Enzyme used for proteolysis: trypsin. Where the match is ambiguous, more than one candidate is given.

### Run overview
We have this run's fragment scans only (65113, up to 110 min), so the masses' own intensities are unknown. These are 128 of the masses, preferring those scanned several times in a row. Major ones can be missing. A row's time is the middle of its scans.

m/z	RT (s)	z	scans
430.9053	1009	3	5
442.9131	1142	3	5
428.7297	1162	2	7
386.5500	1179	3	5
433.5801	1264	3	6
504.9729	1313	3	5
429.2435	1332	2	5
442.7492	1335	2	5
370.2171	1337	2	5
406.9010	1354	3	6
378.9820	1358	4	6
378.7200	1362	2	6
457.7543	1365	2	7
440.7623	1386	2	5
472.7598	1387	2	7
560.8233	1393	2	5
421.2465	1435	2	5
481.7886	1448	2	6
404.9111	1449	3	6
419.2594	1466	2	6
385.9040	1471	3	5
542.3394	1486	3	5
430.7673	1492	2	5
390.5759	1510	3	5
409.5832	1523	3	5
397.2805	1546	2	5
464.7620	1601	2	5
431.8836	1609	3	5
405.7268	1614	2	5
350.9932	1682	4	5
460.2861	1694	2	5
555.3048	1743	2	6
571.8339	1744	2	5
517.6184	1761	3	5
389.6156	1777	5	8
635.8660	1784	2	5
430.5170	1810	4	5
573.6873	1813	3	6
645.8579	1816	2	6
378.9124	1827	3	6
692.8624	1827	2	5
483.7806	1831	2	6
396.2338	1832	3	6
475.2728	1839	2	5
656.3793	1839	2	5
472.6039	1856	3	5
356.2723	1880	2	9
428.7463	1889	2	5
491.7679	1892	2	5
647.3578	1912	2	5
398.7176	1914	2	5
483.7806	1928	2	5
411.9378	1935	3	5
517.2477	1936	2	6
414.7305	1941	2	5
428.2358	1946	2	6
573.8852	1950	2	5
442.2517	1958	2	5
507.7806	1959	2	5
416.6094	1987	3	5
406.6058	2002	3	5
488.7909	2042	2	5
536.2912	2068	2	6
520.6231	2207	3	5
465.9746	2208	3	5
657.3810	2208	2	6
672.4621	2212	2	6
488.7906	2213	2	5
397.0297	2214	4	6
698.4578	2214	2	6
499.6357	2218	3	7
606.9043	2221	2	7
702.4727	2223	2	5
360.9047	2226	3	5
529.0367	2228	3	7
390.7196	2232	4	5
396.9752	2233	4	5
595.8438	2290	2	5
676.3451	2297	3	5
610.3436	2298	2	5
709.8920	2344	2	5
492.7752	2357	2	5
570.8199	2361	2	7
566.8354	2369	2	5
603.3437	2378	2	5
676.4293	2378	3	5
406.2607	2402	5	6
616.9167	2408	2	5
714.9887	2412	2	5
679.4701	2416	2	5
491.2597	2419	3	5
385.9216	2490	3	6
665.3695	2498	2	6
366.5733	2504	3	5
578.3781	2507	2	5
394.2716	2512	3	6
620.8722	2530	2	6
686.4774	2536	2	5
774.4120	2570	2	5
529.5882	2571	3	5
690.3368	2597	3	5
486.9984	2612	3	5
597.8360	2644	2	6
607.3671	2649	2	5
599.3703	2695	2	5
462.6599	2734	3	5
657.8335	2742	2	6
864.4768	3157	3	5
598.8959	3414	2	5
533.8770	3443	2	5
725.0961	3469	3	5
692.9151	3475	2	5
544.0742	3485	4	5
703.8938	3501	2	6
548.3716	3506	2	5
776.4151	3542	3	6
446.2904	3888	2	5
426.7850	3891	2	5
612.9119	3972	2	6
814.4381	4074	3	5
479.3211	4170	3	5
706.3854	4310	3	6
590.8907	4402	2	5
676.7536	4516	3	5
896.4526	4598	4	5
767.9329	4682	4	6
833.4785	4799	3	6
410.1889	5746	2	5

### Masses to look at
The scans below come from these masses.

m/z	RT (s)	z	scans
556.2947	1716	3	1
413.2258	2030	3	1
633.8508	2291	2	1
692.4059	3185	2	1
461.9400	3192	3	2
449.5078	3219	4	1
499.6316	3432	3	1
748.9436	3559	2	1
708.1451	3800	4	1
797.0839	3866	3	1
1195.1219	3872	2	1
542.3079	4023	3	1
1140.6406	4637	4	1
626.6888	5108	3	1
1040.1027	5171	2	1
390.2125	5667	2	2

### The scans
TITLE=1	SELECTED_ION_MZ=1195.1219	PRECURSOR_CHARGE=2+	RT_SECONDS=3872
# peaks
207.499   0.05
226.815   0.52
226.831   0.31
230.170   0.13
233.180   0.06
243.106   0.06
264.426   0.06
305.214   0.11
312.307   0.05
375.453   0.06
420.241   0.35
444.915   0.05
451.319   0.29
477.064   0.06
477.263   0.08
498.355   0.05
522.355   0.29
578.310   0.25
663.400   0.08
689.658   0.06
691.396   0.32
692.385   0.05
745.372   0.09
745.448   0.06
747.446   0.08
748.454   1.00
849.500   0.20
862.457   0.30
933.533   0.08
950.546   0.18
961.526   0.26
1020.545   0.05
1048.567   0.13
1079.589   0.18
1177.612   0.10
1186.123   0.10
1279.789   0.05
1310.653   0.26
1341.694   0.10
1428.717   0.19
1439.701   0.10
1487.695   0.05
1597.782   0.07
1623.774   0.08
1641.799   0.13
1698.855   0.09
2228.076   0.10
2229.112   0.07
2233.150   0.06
Peak labels: tag ion at 305.214; b1 at 420.241; y1 at 451.319; b2 at 477.263; y2 at 522.355; b3 at 578.310; a4 at 663.400; b4 at 691.396; y4 at 748.454; y5 at 849.500; b6 at 862.457; a7 at 933.533; y6 at 950.546; b7 at 961.526; b8 at 1048.567; y7 at 1079.589; b9-H2O at 1177.612; precursor-H2O^2+ at 1186.123; b10 at 1310.653; y9 at 1341.694; y10 at 1428.717; b11 at 1439.701; b13-H2O at 1623.774; b13 at 1641.799; y13 at 1698.855
Top candidate: (tmtpro)-DGTIGNVSFDETTPEAK(tmtpro) (99%)

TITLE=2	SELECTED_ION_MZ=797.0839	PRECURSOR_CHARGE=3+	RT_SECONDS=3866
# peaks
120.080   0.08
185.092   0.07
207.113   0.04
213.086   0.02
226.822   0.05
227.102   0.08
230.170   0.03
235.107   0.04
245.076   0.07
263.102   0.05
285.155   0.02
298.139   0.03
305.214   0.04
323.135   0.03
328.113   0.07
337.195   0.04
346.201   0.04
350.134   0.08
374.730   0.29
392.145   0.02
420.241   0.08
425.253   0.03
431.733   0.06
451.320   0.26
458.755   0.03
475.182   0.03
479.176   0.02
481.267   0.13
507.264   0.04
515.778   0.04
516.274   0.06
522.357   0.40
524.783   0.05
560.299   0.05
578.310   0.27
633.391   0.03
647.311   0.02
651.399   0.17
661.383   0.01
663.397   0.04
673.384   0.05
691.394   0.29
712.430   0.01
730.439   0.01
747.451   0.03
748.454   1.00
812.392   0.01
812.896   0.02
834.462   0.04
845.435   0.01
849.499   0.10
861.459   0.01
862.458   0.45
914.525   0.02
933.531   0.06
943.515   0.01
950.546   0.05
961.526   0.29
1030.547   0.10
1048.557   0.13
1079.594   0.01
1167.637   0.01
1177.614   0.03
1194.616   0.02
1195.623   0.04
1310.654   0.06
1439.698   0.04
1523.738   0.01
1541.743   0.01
Same neutral mass as scan 1, in a different charge state and at about the same time. Shared peaks include scan 1's b10, b11, y1, y2, y4, y5, y6 and y7.
Peak labels: imm. F at 120.080; internal-SF-CO at 207.113; internal-PE at 227.102; internal-SF at 235.107; internal-DE at 245.076; internal-FD at 263.102; internal-IGN at 285.155; internal-PEA at 298.139; tag ion at 305.214; internal-SFD at 350.134; y4^2+ at 374.730; internal-FDE at 392.145; b1 at 420.241; y5^2+ at 425.253; y1 at 451.320; internal-SFDE at 479.176; y2 at 522.357; b3-H2O at 560.299; b3 at 578.310; y3-H2O at 633.391; y3 at 651.399; a4 at 663.397; b4-H2O at 673.384; b4 at 691.394; y4-H2O at 730.439; y4 at 748.454; a6 at 834.462; b6-NH3 at 845.435; y5 at 849.499; b6 at 862.458; a7 at 933.531; b7-H2O at 943.515; y6 at 950.546; b7 at 961.526; b8-H2O at 1030.547; b8 at 1048.557; y7 at 1079.594; a9 at 1167.637; b9-H2O at 1177.614; y8 at 1194.616; b9 at 1195.623; b10 at 1310.654; b11 at 1439.698
Top candidate: (tmtpro)-DGTIGNVSFDETTPEAK(tmtpro) (99%)

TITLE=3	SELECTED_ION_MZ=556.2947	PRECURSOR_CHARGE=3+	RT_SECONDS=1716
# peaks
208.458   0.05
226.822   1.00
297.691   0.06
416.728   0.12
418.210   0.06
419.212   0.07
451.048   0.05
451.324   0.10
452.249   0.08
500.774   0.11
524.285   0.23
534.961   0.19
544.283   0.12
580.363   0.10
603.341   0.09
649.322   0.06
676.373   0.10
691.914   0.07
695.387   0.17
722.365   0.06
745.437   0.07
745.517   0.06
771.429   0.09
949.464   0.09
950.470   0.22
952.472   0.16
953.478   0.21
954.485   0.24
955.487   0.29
Peak labels: y4^2+ at 416.728; y1 at 451.324; b1 at 452.249; y6^2+ at 500.774; precursor-CH4SO^3+ at 534.961; y2 at 580.363; b3-CH4SO at 603.341; b3-H2O at 649.322; y3 at 695.387; b5-CH4SO at 771.429; b6-H2O at 954.485; b6-H2O M+1 at 955.487
Top candidate: (tmtpro)-M(ox)NTPAHDEK(tmtpro) (99%)

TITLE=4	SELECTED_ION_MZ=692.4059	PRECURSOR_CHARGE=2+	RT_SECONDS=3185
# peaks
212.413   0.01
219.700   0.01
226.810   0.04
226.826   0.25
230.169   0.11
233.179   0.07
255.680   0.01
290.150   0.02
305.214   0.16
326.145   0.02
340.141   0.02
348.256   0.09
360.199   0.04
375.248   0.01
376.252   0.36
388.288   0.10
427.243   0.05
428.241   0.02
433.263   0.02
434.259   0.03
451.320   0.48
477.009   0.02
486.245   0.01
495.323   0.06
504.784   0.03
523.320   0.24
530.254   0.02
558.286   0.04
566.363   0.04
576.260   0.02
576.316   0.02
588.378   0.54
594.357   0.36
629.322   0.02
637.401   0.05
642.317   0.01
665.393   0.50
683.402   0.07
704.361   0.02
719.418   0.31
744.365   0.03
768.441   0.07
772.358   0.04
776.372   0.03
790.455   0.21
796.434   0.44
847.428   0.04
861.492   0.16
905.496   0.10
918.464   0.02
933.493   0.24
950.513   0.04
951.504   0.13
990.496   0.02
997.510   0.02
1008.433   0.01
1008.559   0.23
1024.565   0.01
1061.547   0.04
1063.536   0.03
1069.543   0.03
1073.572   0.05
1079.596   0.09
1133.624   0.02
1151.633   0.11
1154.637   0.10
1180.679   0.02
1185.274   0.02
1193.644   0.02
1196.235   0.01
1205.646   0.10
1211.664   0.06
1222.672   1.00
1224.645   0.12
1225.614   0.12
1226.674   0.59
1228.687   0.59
Peak labels: internal-FAA at 290.150; tag ion at 305.214; internal-AMH at 340.141; a1 at 348.256; b1 at 376.252; y1 at 451.320; a2 at 495.323; y6^2+ at 504.784; b2 at 523.320; a3 at 566.363; y2 at 588.378; b3 at 594.357; a4 at 637.401; b4 at 665.393; precursor-H2O^2+ at 683.402; y3 at 719.418; a5 at 768.441; y4 at 790.455; b5 at 796.434; y5 at 861.492; a6 at 905.496; b6 at 933.493; y6 at 1008.559
Top candidate: (tmtpro)-AFAAMHK(tmtpro) (99%)

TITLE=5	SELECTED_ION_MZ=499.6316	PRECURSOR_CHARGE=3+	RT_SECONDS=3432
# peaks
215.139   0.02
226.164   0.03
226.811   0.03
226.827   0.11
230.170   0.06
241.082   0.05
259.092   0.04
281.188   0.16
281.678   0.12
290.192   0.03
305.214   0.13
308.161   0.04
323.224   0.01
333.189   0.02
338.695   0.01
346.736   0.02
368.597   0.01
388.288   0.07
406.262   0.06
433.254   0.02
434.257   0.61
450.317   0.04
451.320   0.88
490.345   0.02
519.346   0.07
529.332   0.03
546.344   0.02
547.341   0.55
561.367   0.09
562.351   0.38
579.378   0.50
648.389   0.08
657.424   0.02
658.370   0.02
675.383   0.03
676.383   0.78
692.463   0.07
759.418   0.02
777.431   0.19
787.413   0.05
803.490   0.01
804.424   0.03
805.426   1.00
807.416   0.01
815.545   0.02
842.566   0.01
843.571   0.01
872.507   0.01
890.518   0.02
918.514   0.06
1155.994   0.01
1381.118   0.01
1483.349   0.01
Peak labels: y1^2+ at 226.164; internal-EE-H2O at 241.082; internal-EE at 259.092; y2-NH3^2+ at 281.678; y2^2+ at 290.192; tag ion at 305.214; y3^2+ at 346.736; a1 at 406.262; b1 at 434.257; y1 at 451.320; a2 at 519.346; b2-H2O at 529.332; b2 at 547.341; y2-H2O at 561.367; y2-NH3 at 562.351; y2 at 579.378; a3 at 648.389; b3-H2O at 658.370; b3 at 676.383; y3 at 692.463; a4 at 777.431; b4-H2O at 787.413; y4-H2O at 803.490; b4 at 805.426; a5 at 890.518; b5 at 918.514
Top candidate: (tmtpro)-EIEELQK(tmtpro) (65%) or (tmtpro)-ELEELQK(tmtpro) (35%)
Mass alone cannot separate the I and L versions.

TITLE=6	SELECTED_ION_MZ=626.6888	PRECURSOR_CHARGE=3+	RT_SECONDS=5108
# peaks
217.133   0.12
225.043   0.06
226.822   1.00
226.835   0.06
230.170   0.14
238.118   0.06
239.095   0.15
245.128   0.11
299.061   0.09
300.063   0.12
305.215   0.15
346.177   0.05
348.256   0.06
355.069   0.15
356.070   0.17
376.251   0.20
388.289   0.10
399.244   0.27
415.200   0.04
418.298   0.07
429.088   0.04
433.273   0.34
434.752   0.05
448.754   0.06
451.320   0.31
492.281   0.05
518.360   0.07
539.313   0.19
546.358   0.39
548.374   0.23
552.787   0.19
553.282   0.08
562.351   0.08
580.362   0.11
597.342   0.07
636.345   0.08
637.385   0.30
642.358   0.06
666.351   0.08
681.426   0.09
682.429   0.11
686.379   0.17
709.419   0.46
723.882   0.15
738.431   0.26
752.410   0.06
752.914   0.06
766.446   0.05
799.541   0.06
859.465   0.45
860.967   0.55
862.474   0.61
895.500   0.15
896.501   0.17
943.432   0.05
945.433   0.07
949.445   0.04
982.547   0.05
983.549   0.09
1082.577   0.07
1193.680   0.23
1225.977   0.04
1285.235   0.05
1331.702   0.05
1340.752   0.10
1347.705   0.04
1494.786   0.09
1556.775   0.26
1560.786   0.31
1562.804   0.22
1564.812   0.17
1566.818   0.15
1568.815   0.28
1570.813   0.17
Peak labels: tag ion at 305.215; internal-PFT at 346.177; b1 at 433.273; y1 at 451.320; a2 at 518.360; b2 at 546.358; y2-H2O at 562.351; y2 at 580.362; y3 at 637.385; y8^2+ at 666.351; a3 at 681.426; a3 M+1 at 682.429; b3 at 709.419; y4 at 738.431; b4 at 895.500; b4 M+1 at 896.501; y6 at 982.547; y6 M+1 at 983.549; y8 at 1331.702
Top candidate: (tmtpro)-QLYWPFTGEK(tmtpro) selected as M+1 (50%) or (tmtpro)-QIYWPFTGEK(tmtpro) selected as M+1 (50%)
Mass alone cannot separate the I and L versions.

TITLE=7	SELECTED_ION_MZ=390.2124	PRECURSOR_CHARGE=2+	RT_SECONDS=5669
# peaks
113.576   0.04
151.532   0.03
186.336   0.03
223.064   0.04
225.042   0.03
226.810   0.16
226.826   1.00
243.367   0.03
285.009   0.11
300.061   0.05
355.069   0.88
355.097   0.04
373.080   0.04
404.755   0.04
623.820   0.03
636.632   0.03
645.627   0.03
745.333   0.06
Peak labels: nothing assigned
Top candidate: none found

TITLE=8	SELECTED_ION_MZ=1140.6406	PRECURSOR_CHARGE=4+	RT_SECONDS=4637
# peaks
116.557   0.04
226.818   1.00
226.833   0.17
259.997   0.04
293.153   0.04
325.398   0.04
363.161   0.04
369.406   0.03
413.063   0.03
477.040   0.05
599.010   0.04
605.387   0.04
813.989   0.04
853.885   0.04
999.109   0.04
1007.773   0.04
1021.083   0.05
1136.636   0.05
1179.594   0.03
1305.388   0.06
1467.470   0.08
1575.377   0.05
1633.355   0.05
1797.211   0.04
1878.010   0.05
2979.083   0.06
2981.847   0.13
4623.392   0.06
Peak labels: nothing assigned
Top candidate: unknown

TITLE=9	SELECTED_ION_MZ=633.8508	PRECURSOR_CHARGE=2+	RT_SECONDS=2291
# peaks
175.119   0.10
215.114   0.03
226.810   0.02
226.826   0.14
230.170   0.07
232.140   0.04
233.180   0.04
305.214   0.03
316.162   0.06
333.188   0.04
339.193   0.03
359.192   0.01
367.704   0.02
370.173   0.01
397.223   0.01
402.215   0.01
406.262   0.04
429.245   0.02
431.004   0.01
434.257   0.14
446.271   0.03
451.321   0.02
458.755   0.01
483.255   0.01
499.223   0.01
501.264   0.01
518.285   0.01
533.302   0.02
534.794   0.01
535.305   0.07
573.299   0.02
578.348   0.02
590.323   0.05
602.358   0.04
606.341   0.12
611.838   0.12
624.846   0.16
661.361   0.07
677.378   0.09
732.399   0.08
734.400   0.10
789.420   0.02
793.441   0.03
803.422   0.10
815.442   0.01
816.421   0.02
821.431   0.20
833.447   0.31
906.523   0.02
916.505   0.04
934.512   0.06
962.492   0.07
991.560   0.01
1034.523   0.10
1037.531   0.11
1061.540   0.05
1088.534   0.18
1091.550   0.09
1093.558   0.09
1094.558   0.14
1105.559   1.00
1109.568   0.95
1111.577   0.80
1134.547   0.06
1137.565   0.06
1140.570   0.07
Peak labels: y1 at 175.119; y2-NH3 at 215.114; y2 at 232.140; tag ion at 305.214; y3-NH3 at 316.162; y3 at 333.188; internal-GSLT at 359.192; a1 at 406.262; y4-NH3 at 429.245; b1 at 434.257; y4 at 446.271; y5 at 533.302; b2 at 535.305; y6-NH3 at 573.299; a3 at 578.348; y6 at 590.323; b3 at 606.341; precursor-H2O^2+ at 624.846; y7 at 661.361; b4 at 677.378; y8 at 732.399; b5 at 734.400; a6 at 793.441; b6-H2O at 803.422; y9-H2O at 815.442; y9-NH3 at 816.421; b6 at 821.431; y9 at 833.447; a7 at 906.523; b7-H2O at 916.505; b7 at 934.512
Top candidate: (tmtpro)-ETAAGSLTGR (99%)

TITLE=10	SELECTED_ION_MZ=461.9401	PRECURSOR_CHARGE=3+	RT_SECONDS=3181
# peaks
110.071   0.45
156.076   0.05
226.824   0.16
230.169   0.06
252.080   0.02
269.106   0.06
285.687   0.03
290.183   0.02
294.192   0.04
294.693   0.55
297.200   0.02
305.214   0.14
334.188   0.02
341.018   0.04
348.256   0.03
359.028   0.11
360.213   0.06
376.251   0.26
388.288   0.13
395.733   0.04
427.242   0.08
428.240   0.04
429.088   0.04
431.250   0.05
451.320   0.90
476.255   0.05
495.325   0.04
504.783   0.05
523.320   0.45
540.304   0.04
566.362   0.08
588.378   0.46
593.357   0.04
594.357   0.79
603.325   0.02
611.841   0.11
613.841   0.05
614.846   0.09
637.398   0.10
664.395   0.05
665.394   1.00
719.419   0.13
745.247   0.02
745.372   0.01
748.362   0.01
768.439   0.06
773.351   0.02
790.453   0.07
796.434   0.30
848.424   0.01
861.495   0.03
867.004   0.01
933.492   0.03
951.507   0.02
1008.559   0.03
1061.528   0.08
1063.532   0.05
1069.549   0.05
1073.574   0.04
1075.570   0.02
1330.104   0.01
Same neutral mass as scan 4, at another charge and at about the same time. The peaks in common include that scan's b6, y1, y2, y3, y4, y5, y6 and y6^2+.
Peak labels: imm. H at 110.071; internal-MH at 269.106; y2^2+ at 294.693; tag ion at 305.214; a1 at 348.256; y3^2+ at 360.213; b1 at 376.251; y4^2+ at 395.733; y5^2+ at 431.250; y1 at 451.320; a2 at 495.325; y6^2+ at 504.783; b2 at 523.320; a3 at 566.362; y2 at 588.378; b3 at 594.357; a4 at 637.398; b4 at 665.394; y3 at 719.419; a5 at 768.439; y4 at 790.453; b5 at 796.434; y5 at 861.495; b6 at 933.492; y6 at 1008.559
Top candidate: (tmtpro)-AFAAMHK(tmtpro) (99%)

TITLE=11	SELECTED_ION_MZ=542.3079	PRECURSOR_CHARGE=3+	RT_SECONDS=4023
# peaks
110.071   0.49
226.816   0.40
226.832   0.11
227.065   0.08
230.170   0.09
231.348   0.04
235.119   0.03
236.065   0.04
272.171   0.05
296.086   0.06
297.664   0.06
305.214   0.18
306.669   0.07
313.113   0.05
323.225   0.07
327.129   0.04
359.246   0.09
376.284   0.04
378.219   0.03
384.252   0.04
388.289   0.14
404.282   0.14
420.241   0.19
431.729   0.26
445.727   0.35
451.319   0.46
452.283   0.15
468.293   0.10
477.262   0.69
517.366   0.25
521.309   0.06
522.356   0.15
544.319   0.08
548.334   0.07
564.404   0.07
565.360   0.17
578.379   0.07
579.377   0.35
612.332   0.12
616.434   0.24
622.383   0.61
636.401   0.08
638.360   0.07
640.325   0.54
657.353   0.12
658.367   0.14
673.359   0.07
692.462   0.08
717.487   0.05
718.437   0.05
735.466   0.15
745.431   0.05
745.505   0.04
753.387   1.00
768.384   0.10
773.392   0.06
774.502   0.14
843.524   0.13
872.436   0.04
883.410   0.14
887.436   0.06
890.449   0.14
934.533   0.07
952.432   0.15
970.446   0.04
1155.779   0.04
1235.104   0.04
Peak labels: imm. H at 110.071; tag ion at 305.214; b4^2+ at 445.727; y1 at 451.319; b1 at 452.283; y2-NH3 at 548.334; y2 at 565.360; y3 at 622.383; b2 at 638.360; y4-NH3 at 718.437; y4 at 735.466; b3 at 753.387; b4-H2O at 872.436; b4 at 890.449
Top candidate: (tmtpro)-FWDHIGNK(tmtpro) (99%)

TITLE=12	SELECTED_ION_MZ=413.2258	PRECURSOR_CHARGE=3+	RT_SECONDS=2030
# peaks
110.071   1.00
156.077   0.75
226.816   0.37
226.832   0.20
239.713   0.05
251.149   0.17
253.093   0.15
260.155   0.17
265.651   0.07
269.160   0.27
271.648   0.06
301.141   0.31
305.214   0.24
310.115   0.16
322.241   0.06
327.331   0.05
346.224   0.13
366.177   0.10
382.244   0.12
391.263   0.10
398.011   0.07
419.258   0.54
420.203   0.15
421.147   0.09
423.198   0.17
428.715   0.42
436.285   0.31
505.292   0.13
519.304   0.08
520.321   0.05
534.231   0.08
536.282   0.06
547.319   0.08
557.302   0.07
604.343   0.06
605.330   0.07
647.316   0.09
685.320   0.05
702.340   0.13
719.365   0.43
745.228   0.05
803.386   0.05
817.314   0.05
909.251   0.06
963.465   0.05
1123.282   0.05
Peak labels: imm. H at 110.071; y1 at 156.077; y2-H2O at 251.149; internal-DH at 253.093; y4^2+ at 260.155; y2 at 269.160; tag ion at 305.214; internal-GDH at 310.115; internal-DHL at 366.177; y3 at 382.244; a1 at 391.263; b1 at 419.258; b5-NH3^2+ at 420.203; internal-GDHL at 423.198; b5^2+ at 428.715; y4 at 519.304; b2 at 547.319; b3 at 604.343; b4-NH3 at 702.340; b4 at 719.365
Top candidate: (tmtpro)-NQGDHLLH (99%)

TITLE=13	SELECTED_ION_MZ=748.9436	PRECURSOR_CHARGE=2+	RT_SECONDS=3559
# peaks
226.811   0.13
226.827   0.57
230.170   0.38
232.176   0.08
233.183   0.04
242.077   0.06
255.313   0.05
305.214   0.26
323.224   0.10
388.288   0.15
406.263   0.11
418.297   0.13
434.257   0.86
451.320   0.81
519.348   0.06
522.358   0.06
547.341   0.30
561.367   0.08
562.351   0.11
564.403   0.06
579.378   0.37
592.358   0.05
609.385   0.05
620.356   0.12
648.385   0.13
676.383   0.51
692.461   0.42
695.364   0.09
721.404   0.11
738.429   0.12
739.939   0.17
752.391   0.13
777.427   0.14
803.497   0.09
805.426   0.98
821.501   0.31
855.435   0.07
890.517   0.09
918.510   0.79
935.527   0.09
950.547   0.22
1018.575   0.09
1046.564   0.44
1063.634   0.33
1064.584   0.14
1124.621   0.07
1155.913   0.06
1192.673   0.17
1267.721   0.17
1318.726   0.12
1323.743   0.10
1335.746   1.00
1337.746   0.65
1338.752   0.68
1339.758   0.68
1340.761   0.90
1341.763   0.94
Peak labels: tag ion at 305.214; a1 at 406.263; b1 at 434.257; y1 at 451.320; a2 at 519.348; b2 at 547.341; y2-H2O at 561.367; y2-NH3 at 562.351; y2 at 579.378; a3 at 648.385; b3 at 676.383; y3 at 692.461; precursor-H2O^2+ at 739.939; a4 at 777.427; y4-H2O at 803.497; b4 at 805.426; y4 at 821.501; a5 at 890.517; b5 at 918.510; y5 at 950.547; a6 at 1018.575; b6 at 1046.564; y6 at 1063.634
Top candidate: (tmtpro)-EIEELQK(tmtpro) (65%) or (tmtpro)-ELEELQK(tmtpro) (35%)
Mass alone cannot separate the I and L versions.

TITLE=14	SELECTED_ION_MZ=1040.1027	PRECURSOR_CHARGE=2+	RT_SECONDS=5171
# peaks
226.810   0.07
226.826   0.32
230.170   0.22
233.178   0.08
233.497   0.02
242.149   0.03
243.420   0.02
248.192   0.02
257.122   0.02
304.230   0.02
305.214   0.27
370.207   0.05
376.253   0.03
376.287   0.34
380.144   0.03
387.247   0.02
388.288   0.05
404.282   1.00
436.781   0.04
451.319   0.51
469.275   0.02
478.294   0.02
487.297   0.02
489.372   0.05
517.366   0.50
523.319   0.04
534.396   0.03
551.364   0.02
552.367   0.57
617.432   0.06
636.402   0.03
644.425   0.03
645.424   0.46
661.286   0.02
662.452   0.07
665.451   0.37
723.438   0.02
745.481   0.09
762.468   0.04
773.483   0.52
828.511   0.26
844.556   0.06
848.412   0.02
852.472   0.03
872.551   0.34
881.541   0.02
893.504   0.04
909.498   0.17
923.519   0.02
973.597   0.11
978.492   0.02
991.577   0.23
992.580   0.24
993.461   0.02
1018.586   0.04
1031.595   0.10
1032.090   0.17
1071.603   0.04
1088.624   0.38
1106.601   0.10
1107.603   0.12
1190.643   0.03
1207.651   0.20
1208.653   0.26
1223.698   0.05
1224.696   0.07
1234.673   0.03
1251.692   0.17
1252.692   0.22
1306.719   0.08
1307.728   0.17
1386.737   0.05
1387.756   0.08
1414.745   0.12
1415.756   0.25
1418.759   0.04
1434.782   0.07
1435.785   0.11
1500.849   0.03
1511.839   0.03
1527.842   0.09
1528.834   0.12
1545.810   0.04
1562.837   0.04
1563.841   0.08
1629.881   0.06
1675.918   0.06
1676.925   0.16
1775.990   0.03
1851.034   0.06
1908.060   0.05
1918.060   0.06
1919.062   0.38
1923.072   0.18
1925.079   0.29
Peak labels: internal-LQ at 242.149; internal-QQ at 257.122; tag ion at 305.214; internal-LQQ at 370.207; a1 at 376.287; internal-TDY at 380.144; b1 at 404.282; y1 at 451.319; internal-LQQV at 469.275; a2 at 489.372; b2 at 517.366; y2 at 552.367; a3 at 617.432; b3 at 645.424; y3 at 665.451; b4 at 773.483; y4 at 828.511; a5 at 844.556; b5 at 872.551; b6 at 973.597; y5 at 991.577; y5 M+1 at 992.580; precursor-NH3^2+ at 1031.595; precursor-NH3^2+ M+1 at 1032.090; b7-NH3 at 1071.603; b7 at 1088.624; y6 at 1106.601; y6 M+1 at 1107.603; y7 at 1207.651; y7 M+1 at 1208.653; a8 at 1223.698; a8 M+1 at 1224.696; b8 at 1251.692; b8 M+1 at 1252.692; y8 at 1306.719; b9 at 1414.745; y9 at 1434.782; y9 M+1 at 1435.785; b10 at 1527.842; b10 M+1 at 1528.834; y10-NH3 at 1545.810; y10 at 1562.837; y11 at 1675.918
Top candidate: (tmtpro)-VLQQVTDYYLTK(tmtpro) (99%)

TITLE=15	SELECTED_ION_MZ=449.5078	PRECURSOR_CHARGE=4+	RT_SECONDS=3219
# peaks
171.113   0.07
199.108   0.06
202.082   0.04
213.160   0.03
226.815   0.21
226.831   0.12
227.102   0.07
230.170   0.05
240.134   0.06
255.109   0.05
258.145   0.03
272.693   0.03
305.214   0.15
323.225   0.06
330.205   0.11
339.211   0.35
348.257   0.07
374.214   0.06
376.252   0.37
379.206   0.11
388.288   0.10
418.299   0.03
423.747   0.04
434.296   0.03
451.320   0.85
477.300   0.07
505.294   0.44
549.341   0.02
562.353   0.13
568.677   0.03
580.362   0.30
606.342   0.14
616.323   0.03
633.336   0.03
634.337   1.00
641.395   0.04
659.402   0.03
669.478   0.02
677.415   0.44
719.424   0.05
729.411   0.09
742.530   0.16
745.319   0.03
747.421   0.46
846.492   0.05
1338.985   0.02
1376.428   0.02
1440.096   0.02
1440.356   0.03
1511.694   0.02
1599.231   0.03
Peak labels: internal-VA at 171.113; internal-PE-CO at 199.108; internal-SN at 202.082; internal-IV at 213.160; internal-PE at 227.102; internal-VAS-H2O at 240.134; internal-VAS at 258.145; tag ion at 305.214; y3-H2O^2+ at 330.205; y3^2+ at 339.211; a1 at 348.257; b1 at 376.252; y1-NH3 at 434.296; y1 at 451.320; a2 at 477.300; b2 at 505.294; y2-H2O at 562.353; y2 at 580.362; a3 at 606.342; b3-H2O at 616.323; b3 at 634.337; y3-H2O at 659.402; y3 at 677.415; a4 at 719.424; b4-H2O at 729.411; b4 at 747.421; b5 at 846.492
Top candidate: (tmtpro)-AEEIVASNPEK(tmtpro) (99%)

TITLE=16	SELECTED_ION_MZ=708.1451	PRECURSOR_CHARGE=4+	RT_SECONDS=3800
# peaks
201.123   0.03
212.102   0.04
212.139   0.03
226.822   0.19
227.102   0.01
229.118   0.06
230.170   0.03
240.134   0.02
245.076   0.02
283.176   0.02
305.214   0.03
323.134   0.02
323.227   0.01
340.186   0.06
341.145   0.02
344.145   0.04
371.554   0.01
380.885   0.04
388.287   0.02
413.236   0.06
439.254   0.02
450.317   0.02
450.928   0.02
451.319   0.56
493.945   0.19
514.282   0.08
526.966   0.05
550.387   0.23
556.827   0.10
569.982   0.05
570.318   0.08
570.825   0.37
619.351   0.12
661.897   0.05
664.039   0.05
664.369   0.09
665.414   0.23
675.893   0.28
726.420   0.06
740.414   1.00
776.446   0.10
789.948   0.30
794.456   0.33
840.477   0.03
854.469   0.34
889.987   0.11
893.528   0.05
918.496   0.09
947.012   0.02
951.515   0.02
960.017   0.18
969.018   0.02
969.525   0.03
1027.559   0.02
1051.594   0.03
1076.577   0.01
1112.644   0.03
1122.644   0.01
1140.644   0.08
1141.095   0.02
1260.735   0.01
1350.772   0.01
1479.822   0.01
Peak labels: internal-TV at 201.123; internal-EV at 229.118; internal-ED at 245.076; tag ion at 305.214; internal-PIE at 340.186; internal-VED at 344.145; b7^3+ at 380.885; b8^3+ at 413.236; internal-PIEV at 439.254; b9^3+ at 450.928; y1 at 451.319; b10^3+ at 493.945; b6^2+ at 514.282; b11^3+ at 526.966; y2 at 550.387; b12^3+ at 569.982; b12^3+ M+1 at 570.318; b7^2+ at 570.825; b8^2+ at 619.351; y3 at 665.414; b9^2+ at 675.893; b10^2+ at 740.414; y4-H2O at 776.446; b11^2+ at 789.948; y4 at 794.456; b12^2+ at 854.469; b13^2+ at 889.987; y5 at 893.528; b14^2+ at 918.496; b15-H2O^2+ at 960.017; b15^2+ at 969.018; b15^2+ M+1 at 969.525; b6 at 1027.559; y7 at 1051.594; a7 at 1112.644; b7 at 1140.644; b9 at 1350.772; b10 at 1479.822
Top candidate: (tmtpro)-VREHSNLPIEVEAGTVEDVK(tmtpro) (99%)

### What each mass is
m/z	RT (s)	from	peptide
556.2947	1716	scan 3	(tmtpro)-M(ox)NTPAHDEK(tmtpro)
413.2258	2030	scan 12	(tmtpro)-NQGDHLLH
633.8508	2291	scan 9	(tmtpro)-ETAAGSLTGR
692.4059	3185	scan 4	(tmtpro)-AFAAMHK(tmtpro)
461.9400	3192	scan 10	(tmtpro)-AFAAMHK(tmtpro)
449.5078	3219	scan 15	(tmtpro)-AEEIVASNPEK(tmtpro)
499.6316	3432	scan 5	(tmtpro)-EIEELQK(tmtpro) (I or L uncertain)
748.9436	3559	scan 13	(tmtpro)-EIEELQK(tmtpro) (I or L uncertain)
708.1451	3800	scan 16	(tmtpro)-VREHSNLPIEVEAGTVEDVK(tmtpro)
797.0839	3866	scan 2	(tmtpro)-DGTIGNVSFDETTPEAK(tmtpro)
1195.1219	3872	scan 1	(tmtpro)-DGTIGNVSFDETTPEAK(tmtpro)
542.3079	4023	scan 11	(tmtpro)-FWDHIGNK(tmtpro)
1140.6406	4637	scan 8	unassigned
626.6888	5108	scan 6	(tmtpro)-QLYWPFTGEK(tmtpro) selected as M+1 (I or L uncertain)
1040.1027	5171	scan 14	(tmtpro)-VLQQVTDYYLTK(tmtpro)
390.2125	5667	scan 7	unassigned